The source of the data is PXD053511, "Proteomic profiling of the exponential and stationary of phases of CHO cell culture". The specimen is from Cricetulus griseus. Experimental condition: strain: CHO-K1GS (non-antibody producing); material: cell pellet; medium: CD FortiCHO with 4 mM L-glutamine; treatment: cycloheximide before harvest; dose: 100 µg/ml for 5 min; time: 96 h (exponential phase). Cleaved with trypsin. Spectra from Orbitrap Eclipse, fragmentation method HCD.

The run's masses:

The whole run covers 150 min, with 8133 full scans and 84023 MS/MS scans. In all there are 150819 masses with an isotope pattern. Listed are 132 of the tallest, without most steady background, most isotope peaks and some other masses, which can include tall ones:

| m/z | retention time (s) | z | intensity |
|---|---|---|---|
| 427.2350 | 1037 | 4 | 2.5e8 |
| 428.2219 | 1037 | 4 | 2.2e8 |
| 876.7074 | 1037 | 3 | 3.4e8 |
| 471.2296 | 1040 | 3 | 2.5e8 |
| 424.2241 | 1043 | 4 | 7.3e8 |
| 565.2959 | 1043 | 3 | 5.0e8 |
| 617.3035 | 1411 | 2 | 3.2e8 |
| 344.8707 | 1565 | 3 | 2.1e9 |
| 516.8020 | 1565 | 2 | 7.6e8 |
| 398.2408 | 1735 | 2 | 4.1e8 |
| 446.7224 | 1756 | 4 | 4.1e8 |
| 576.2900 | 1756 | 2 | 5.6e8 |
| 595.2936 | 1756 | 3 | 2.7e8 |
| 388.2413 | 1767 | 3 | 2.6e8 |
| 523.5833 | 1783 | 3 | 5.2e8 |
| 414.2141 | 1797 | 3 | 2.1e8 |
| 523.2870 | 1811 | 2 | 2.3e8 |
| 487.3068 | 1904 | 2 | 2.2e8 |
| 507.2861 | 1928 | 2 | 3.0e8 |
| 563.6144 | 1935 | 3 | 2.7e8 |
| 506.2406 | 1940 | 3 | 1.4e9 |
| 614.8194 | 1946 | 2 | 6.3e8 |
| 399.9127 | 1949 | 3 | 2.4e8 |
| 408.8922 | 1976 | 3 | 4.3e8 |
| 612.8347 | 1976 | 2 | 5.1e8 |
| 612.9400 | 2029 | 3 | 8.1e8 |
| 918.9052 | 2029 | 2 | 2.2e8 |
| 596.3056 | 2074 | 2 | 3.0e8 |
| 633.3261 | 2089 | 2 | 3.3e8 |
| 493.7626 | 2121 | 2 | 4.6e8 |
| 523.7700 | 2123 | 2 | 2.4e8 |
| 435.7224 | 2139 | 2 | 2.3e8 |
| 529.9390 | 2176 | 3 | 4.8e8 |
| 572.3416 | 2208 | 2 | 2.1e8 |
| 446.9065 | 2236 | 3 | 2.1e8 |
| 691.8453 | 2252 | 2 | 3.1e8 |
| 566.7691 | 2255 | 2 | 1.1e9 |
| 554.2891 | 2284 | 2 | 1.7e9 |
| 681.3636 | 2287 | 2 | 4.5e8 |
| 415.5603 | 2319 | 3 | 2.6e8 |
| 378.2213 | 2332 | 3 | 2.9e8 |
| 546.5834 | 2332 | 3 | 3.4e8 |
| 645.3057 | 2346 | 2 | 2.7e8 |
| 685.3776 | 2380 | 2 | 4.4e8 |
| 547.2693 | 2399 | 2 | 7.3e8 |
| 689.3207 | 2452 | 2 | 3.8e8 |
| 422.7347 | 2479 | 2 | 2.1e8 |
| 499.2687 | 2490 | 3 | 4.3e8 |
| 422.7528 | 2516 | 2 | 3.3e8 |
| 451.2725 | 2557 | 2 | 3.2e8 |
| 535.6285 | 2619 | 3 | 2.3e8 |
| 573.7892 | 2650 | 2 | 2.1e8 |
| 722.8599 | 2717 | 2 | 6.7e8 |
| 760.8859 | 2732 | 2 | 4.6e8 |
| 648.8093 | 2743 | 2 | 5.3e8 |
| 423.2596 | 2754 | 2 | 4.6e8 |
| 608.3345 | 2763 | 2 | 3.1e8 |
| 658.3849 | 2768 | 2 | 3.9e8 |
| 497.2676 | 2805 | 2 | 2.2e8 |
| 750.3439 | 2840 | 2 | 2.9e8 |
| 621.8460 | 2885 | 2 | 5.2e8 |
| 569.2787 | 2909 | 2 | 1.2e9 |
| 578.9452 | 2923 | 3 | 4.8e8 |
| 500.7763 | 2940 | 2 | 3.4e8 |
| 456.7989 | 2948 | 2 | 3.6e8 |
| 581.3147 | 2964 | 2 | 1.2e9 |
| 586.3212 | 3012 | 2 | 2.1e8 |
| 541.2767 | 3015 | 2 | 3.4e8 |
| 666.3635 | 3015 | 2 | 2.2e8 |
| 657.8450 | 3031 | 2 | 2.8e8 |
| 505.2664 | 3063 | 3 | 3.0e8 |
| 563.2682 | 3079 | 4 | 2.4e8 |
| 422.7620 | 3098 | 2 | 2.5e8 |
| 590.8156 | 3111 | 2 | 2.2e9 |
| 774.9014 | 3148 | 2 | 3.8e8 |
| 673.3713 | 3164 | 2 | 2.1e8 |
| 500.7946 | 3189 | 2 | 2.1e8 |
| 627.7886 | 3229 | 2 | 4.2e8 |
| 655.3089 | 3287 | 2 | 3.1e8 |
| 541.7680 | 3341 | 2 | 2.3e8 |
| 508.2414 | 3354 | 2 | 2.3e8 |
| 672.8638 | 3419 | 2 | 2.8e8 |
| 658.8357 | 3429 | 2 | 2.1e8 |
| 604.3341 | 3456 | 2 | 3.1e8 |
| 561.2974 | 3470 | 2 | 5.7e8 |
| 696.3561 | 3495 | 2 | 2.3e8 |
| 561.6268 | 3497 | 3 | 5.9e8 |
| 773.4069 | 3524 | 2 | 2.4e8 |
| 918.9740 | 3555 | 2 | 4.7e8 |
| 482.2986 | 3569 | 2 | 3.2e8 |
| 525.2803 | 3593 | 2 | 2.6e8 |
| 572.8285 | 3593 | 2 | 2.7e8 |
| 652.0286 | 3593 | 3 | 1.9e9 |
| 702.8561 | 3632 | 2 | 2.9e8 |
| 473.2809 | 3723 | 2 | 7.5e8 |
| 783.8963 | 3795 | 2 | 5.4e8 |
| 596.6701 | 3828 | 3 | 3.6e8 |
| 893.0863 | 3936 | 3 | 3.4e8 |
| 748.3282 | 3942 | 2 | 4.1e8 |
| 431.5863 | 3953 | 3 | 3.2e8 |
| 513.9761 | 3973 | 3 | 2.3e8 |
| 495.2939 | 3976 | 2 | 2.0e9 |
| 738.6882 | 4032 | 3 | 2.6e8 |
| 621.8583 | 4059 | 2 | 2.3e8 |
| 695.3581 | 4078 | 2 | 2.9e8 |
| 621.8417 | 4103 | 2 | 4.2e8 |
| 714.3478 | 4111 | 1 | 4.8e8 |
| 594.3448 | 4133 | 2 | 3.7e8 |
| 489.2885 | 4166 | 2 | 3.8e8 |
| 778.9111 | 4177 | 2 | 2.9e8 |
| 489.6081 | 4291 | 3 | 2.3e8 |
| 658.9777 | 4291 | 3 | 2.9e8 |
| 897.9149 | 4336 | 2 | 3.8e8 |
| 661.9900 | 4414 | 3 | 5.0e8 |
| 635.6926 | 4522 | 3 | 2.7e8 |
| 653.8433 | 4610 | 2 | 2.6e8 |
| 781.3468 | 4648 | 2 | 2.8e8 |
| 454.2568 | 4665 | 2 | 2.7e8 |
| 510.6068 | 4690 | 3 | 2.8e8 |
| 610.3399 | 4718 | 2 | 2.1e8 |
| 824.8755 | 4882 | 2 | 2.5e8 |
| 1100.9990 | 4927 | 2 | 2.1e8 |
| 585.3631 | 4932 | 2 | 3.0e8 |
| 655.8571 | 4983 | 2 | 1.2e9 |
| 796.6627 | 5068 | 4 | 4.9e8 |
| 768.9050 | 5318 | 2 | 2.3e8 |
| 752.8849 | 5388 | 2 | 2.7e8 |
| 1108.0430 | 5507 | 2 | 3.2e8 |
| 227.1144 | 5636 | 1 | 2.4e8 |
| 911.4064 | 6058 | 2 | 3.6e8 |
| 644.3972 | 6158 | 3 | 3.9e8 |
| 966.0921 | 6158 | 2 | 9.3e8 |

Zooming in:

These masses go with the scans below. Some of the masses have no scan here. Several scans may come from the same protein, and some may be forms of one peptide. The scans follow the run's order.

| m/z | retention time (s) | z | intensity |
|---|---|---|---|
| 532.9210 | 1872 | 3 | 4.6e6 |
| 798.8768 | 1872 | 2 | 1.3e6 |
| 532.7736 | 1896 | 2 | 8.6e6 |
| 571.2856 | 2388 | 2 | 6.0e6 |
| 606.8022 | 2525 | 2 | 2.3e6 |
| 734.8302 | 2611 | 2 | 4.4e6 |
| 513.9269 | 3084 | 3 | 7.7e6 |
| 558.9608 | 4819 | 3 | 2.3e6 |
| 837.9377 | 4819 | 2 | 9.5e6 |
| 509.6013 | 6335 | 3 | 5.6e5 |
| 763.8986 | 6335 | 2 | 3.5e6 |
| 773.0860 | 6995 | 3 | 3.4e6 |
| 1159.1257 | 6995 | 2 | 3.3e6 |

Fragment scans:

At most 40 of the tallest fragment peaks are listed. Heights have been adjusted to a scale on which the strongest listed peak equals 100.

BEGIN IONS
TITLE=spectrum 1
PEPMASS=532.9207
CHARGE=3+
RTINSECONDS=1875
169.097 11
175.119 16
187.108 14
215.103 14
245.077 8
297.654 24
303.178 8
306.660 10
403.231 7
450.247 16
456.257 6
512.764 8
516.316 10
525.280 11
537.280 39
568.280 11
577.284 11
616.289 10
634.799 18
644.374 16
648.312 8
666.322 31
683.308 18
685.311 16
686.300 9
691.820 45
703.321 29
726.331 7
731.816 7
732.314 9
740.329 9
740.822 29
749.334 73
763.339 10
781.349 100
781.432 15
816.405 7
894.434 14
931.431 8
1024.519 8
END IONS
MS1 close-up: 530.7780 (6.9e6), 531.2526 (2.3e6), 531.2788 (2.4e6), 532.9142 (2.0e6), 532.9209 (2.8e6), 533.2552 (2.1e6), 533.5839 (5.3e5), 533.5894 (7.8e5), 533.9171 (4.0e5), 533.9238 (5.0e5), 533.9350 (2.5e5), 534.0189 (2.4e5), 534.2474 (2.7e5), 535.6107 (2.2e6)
Peaks accounted for:
175.119,y_1 +R
303.178,y_2 +Q
450.247,y_3 +F
537.280,y_4 +S
666.322,y_5 +E
781.349,y_6 +D
894.434,y_7 +I
456.257,b_4
616.289,b_5 +C[Carbamidomethyl]
703.321,b_6 +S
816.405,b_7 +I
931.431,b_8 +D
648.312,y_5-H2O
763.339,y_6-H2O
685.311,b_6-H2O
686.300,b_6-NH3
245.077,int DE
Sequence: KNVNC[Carbamidomethyl]SIDESFQR (99%)
Source protein: Hydroxymethylglutaryl-CoA lyase, mitochondrial (Hmgcl, A0A9J7FCZ1)

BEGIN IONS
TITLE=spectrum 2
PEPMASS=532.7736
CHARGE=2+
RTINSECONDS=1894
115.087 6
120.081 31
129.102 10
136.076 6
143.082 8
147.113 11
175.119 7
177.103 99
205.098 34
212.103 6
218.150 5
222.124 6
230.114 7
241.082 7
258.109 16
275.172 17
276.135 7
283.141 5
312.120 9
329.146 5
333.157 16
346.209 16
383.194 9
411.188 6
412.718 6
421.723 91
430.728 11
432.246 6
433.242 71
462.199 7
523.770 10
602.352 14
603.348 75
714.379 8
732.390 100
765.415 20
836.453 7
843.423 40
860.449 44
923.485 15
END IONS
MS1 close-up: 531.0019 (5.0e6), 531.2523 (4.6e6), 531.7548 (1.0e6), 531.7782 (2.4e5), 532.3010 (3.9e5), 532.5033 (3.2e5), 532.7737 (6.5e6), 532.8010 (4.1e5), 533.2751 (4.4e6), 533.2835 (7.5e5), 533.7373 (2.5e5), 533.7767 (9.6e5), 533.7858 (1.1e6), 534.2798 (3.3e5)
Peaks accounted for:
147.113,y_1 +K
218.150,y_2 +A
275.172,y_3 +G
346.209,y_4 +A
433.242,y_5 +S
603.348,y_7 +AV
732.390,y_8 +E
860.449,y_9 +Q
430.728,y_9 2+
205.098,b_2 +GF
333.157,b_3 +Q
462.199,b_4 +E
129.102,y_1-H2O
714.379,y_8-H2O
843.423,y_9-NH3
421.723,y_9-H2O 2+
177.103,a_2
523.770,p-H2O 2+
230.114,int QE-CO
258.109,int QE
276.135,int FQ
329.146,int QEA
120.081,immonium F
Sequence: GFQEAVSAGAK (99%)
Source protein: Hydroxymethylglutaryl-CoA lyase, mitochondrial (Hmgcl, A0A9J7FCZ1)

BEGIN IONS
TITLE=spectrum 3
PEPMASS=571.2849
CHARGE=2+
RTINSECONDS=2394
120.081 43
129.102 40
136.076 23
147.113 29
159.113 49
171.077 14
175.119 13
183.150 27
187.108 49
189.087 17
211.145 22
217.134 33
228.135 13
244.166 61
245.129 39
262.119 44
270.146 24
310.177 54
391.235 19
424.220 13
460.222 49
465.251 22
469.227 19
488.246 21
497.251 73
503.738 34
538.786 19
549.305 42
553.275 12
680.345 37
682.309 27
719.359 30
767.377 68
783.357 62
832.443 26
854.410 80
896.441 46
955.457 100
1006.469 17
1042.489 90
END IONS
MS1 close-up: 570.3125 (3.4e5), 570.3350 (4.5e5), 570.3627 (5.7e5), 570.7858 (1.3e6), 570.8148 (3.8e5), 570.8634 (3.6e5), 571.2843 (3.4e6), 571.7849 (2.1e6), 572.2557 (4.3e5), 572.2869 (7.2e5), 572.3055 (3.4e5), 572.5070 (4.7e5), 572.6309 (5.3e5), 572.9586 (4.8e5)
Peaks accounted for:
147.113,y_1 +K
244.166,y_2 +P
391.235,y_3 +F
549.305,y_5 +GT
680.345,y_6 +M
767.377,y_7 +S
854.410,y_8 +S
955.457,y_9 +T
1042.489,y_10 +S
187.108,b_2 +VS
129.102,y_1-H2O
469.227,y_9-H2O 2+
270.146,b_3-H2O
159.113,a_2
171.077,int ST-H2O
189.087,int ST
217.134,int FP-CO
245.129,int FP
120.081,immonium F
Sequence: VSTSSMGTFPK (99%)
Source protein: Hydroxymethylglutaryl-CoA lyase, mitochondrial (Hmgcl, A0A9J7FCZ1)

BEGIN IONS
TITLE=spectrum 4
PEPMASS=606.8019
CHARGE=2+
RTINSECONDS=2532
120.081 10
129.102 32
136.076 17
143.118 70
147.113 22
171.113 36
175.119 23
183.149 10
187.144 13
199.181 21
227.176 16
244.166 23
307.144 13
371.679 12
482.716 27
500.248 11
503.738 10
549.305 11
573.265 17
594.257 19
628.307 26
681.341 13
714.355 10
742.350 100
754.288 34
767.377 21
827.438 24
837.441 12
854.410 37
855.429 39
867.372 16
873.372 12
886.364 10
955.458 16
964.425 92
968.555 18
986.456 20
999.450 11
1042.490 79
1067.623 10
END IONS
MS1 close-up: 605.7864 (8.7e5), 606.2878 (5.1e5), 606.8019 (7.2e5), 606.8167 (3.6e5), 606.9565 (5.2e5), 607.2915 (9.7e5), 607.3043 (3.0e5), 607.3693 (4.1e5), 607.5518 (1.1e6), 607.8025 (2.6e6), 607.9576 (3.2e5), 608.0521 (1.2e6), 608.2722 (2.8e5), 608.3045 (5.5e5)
Relative to scan 3, this peptide measures about 71.03 Da heavier. Recurring here: that scan's y_1, y_2, y_5, y_7, y_8, y_9 and y_10.
Peaks accounted for:
147.113,y_1 +K
244.166,y_2 +P
549.305,y_5 +GTF
767.377,y_7 +SM
854.410,y_8 +S
955.458,y_9 +T
1042.490,y_10 +S
171.113,b_2 +AV
129.102,y_1-H2O
143.118,a_2
120.081,immonium F
Sequence: AVSTSSMGTFPK (99%)
Source protein: a variant or close relative of Hydroxymethylglutaryl-CoA lyase, mitochondrial (Hmgcl, A0A9J7FCZ1)

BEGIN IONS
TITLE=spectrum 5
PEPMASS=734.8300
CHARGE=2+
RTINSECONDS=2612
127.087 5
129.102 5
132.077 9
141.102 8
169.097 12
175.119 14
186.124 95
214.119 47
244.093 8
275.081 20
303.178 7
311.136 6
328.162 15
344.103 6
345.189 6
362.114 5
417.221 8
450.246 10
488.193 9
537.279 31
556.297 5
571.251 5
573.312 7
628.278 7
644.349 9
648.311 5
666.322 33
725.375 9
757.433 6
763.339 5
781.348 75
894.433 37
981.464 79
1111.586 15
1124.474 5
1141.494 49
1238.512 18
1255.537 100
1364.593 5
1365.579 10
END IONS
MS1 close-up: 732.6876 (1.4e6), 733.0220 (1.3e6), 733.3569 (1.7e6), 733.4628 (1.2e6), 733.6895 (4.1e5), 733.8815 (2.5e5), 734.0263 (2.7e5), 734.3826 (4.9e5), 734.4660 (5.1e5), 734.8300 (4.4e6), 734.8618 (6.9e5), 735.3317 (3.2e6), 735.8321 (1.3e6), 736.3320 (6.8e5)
Relative to scan 1, this peptide measures about 128.09 Da lighter. Shared peaks include scan 1's y_1, y_2, y_3, y_4, y_5, y_6 and y_7. Shifted by that mass: that scan's b_4 to 328.162 (b_3 here), b_5 to 488.193 (b_4 here).
Peaks accounted for:
175.119,y_1 +R
303.178,y_2 +Q
450.246,y_3 +F
537.279,y_4 +S
666.322,y_5 +E
781.348,y_6 +D
894.433,y_7 +I
981.464,y_8 +S
1141.494,y_9 +C[Carbamidomethyl]
571.251,y_9 2+
1255.537,y_10 +N
628.278,y_10 2+
214.119,b_2 +NV
328.162,b_3 +N
488.193,b_4 +C[Carbamidomethyl]
648.311,y_5-H2O
763.339,y_6-H2O
1124.474,y_9-NH3
1238.512,y_10-NH3
311.136,b_3-NH3
186.124,a_2
275.081,int NC[Carbamidomethyl]
344.103,int NC[Carbamidomethyl]S-H2O
362.114,int NC[Carbamidomethyl]S
Sequence: NVNC[Carbamidomethyl]SIDESFQR (99%)
Source protein: Hydroxymethylglutaryl-CoA lyase, mitochondrial (Hmgcl, A0A9J7FCZ1)

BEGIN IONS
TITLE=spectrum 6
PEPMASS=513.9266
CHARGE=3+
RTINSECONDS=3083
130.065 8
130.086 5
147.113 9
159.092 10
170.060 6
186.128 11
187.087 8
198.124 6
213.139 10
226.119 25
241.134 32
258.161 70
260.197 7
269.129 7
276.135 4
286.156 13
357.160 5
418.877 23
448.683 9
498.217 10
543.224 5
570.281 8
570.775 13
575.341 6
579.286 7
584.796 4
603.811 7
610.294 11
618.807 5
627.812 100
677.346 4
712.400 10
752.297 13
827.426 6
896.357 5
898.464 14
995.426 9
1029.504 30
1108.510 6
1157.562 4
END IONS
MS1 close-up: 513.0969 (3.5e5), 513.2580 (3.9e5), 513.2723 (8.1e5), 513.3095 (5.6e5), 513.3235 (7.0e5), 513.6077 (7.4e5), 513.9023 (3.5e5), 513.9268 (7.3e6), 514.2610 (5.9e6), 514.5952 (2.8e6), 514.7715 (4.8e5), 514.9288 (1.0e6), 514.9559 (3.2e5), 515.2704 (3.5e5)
Peaks accounted for:
147.113,y_1 +K
260.197,y_2 +L
575.341,y_5 +SEV
712.400,y_6 +H
827.426,y_7 +D
898.464,y_8 +A
1029.504,y_9 +M
1157.562,y_10 +Q
579.286,y_10 2+
627.812,y_11 2+ +P
418.877,y_11 3+
677.346,y_12 2+ +V
286.156,b_2 +WV
130.086,y_1-NH3
570.281,y_10-H2O 2+
570.775,y_10-NH3 2+
618.807,y_11-H2O 2+
258.161,a_2
198.124,int PQ-CO
226.119,int PQ
357.160,int PQM
543.224,int PQMAD
159.092,immonium W
Sequence: WVPQMADHSEVLK (99%)
Source protein: Hydroxymethylglutaryl-CoA lyase, mitochondrial (Hmgcl, A0A9J7FCZ1)

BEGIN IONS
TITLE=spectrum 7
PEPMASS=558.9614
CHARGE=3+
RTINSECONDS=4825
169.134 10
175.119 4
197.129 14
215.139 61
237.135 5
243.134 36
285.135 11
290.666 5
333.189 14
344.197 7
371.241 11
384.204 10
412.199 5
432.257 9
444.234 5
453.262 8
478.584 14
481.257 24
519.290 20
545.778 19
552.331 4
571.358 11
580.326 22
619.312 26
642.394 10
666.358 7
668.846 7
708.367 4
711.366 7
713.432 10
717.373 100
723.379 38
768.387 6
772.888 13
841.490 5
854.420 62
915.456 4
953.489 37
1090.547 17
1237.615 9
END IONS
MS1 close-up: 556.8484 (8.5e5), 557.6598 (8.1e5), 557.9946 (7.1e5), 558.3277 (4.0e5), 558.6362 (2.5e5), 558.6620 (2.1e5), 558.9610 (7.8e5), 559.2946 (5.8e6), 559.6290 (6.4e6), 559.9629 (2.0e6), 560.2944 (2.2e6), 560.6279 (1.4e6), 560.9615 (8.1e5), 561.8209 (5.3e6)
Peaks accounted for:
175.119,y_1 +R
371.241,y_3 +PV
571.358,y_5 +SI
642.394,y_6 +A
713.432,y_7 +A
841.490,y_8 +Q
Sequence: FDGIMQAAQAASIPVR (90%)
Source protein: Hydroxymethylglutaryl-CoA lyase, mitochondrial (Hmgcl, A0A9J7FCZ1)
Further peaks fit a co-eluting peptide: IEPVFHVMGFSVTGR/3 at m/z 559.29, with b_2 243.134, y_3 333.189, y_4 432.257, y_5 519.290, y_6 666.358, b_6 723.379, y_8 854.420, b_8 953.489, y_10 1090.547, y_11 1237.615

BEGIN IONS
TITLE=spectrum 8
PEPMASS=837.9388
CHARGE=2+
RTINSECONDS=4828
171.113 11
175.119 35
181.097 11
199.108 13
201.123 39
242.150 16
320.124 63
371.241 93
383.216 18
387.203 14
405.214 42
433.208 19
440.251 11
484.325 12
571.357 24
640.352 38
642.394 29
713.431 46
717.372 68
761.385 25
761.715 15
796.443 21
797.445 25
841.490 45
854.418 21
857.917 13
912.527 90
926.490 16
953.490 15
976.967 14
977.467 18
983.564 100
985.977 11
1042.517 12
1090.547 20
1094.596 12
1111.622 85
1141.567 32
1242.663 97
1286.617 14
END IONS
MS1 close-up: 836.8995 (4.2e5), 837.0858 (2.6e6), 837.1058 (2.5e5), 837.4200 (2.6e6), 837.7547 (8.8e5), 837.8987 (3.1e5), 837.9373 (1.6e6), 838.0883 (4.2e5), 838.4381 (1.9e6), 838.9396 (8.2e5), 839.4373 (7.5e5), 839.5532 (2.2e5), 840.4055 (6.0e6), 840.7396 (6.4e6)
Same neutral mass as scan 7, at another charge and at about the same time. Recurring here: that scan's y_1, y_3, y_5, y_6, y_7 and y_8.
Peaks accounted for:
175.119,y_1 +R
371.241,y_3 +PV
484.325,y_4 +I
571.357,y_5 +S
642.394,y_6 +A
713.431,y_7 +A
841.490,y_8 +Q
912.527,y_9 +A
983.564,y_10 +A
1111.622,y_11 +Q
1242.663,y_12 +M
320.124,b_3 +FDG
433.208,b_4 +I
1094.596,y_11-NH3
1286.617,b_13-H2O
405.214,a_4
171.113,int GI
201.123,int SI
Sequence: FDGIMQAAQAASIPVR (99%)
Source protein: Hydroxymethylglutaryl-CoA lyase, mitochondrial (Hmgcl, A0A9J7FCZ1)
Further peaks fit a co-eluting peptide: DLPTLQQALQDGSSEEGVSAVAHR/3 at m/z 836.75, with y_3 383.216, y_6 640.352, y_8 796.443, y_11 1141.567

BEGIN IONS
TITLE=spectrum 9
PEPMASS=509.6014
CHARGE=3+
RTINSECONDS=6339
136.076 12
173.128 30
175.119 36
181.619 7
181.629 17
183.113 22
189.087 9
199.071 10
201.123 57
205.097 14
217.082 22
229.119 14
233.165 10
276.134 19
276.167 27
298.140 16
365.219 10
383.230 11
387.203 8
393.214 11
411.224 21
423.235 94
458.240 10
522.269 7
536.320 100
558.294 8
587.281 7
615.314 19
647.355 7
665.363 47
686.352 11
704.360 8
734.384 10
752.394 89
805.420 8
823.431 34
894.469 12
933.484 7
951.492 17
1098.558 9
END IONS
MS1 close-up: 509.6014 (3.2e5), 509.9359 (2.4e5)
Peaks accounted for:
175.119,y_1 +R
276.167,y_2 +T
423.235,y_3 +F
536.320,y_4 +L
665.363,y_5 +E
752.394,y_6 +S
823.431,y_7 +A
894.469,y_8 +A
951.492,y_9 +G
1098.558,y_10 +F
229.119,b_2 +EV
704.360,b_7
647.355,y_5-H2O
734.384,y_6-H2O
805.420,y_7-H2O
933.484,y_9-H2O
298.140,b_3-H2O
411.224,b_4-H2O
558.294,b_5-H2O
615.314,b_6-H2O
686.352,b_7-H2O
201.123,a_2
189.087,int SE-CO
199.071,int SE-H2O
205.097,int FG
217.082,int SE
276.134,int FGA
Sequence: EVSIFGAASELFTR (99%)
Source protein: Hydroxymethylglutaryl-CoA lyase, mitochondrial (Hmgcl, A0A9J7FCZ1)

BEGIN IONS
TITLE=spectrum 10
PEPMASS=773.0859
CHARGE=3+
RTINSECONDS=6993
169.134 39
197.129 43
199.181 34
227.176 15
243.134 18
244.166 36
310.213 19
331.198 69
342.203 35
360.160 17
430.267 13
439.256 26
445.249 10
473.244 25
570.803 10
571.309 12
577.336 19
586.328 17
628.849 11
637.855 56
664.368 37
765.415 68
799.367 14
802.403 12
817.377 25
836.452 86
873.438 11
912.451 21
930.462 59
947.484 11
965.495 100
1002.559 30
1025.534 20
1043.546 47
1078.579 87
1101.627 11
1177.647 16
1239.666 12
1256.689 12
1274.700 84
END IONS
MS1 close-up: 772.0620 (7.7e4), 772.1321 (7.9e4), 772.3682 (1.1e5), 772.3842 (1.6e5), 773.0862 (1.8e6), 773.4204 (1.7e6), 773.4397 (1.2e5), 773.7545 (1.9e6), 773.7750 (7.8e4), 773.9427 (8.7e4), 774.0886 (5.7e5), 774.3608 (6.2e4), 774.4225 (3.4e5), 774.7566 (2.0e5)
Peaks accounted for:
244.166,y_2 +PK
331.198,y_3 +S
430.267,y_4 +V
577.336,y_5 +F
664.368,y_6 +S
765.415,y_7 +T
836.452,y_8 +A
965.495,y_9 +E
1078.579,y_10 +I
1177.647,y_11 +V
1274.700,y_12 +P
637.855,y_12 2+
227.176,b_2 +LI
342.203,b_3 +D
473.244,b_4 +M
586.328,b_5 +L
802.403,b_7 +SE
873.438,b_8 +A
930.462,b_9 +G
1043.546,b_10 +L
1239.666,b_12 +PV
947.484,y_9-H2O
1256.689,y_12-H2O
628.849,y_12-H2O 2+
912.451,b_9-H2O
1025.534,b_10-H2O
199.181,a_2
445.249,a_4
169.134,int PV-CO
197.129,int PV
243.134,int IE
310.213,int LPV
360.160,int IDM
439.256,int PVIE
Sequence: LIDMLSEAGLPVIEATSFVSPK (99%)
Source protein: Hydroxymethylglutaryl-CoA lyase, mitochondrial (Hmgcl, A0A9J7FCZ1)

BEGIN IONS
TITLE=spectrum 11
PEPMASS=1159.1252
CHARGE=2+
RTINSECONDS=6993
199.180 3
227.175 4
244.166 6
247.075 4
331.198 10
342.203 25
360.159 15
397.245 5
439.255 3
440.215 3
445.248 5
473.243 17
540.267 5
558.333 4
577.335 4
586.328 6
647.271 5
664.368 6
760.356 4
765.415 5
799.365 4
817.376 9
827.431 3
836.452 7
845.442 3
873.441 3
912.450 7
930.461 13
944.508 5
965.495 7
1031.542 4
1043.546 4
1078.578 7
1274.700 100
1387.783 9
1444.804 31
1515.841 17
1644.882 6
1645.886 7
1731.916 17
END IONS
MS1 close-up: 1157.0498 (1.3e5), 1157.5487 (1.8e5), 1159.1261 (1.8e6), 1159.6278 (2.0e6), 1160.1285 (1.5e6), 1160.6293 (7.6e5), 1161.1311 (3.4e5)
The same neutral mass as scan 10, in a different charge state and at about the same time. Recurring here: scan 10's y_3, y_5, y_6, y_7, y_8, y_9, y_10 and y_12.
Peaks accounted for:
244.166,y_2 +PK
331.198,y_3 +S
577.335,y_5 +FV
664.368,y_6 +S
765.415,y_7 +T
836.452,y_8 +A
965.495,y_9 +E
1078.578,y_10 +I
1274.700,y_12 +PV
1387.783,y_13 +L
1444.804,y_14 +G
1515.841,y_15 +A
1644.882,y_16 +E
1731.916,y_17 +S
227.175,b_2 +LI
342.203,b_3 +D
473.243,b_4 +M
586.328,b_5 +L
873.441,b_8 +SEA
930.461,b_9 +G
1043.546,b_10 +L
912.450,b_9-H2O
199.180,a_2
445.248,a_4
558.333,a_5
845.442,a_8
247.075,int DM
360.159,int IDM
439.255,int PVIE
1645.886,y_16 M+1
Sequence: LIDMLSEAGLPVIEATSFVSPK (99%)
Source protein: Hydroxymethylglutaryl-CoA lyase, mitochondrial (Hmgcl, A0A9J7FCZ1)

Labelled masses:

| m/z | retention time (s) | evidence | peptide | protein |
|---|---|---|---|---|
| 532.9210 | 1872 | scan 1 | KNVNC[Carbamidomethyl]SIDESFQR | Hmgcl |
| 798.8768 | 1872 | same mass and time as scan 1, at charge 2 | KNVNC[Carbamidomethyl]SIDESFQR | Hmgcl |
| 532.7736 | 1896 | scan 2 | GFQEAVSAGAK | Hmgcl |
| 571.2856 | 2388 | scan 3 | VSTSSMGTFPK | Hmgcl |
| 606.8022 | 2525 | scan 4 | AVSTSSMGTFPK | a variant or close relative of Hmgcl |
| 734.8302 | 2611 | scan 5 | NVNC[Carbamidomethyl]SIDESFQR | Hmgcl |
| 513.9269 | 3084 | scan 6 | WVPQMADHSEVLK | Hmgcl |
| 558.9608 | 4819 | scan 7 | FDGIMQAAQAASIPVR | Hmgcl |
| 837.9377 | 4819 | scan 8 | FDGIMQAAQAASIPVR | Hmgcl |
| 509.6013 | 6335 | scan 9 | EVSIFGAASELFTR | Hmgcl |
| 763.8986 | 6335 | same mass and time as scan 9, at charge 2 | EVSIFGAASELFTR | Hmgcl |
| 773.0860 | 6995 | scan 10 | LIDMLSEAGLPVIEATSFVSPK | Hmgcl |
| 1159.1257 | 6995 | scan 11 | LIDMLSEAGLPVIEATSFVSPK | Hmgcl |

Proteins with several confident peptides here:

- Scans 1, 2, 3, 4, 5, 6, 7, 8, 9, 10 and 11: 9 peptides of Hydroxymethylglutaryl-CoA lyase, mitochondrial (Hmgcl, A0A9J7FCZ1) or of its close relatives.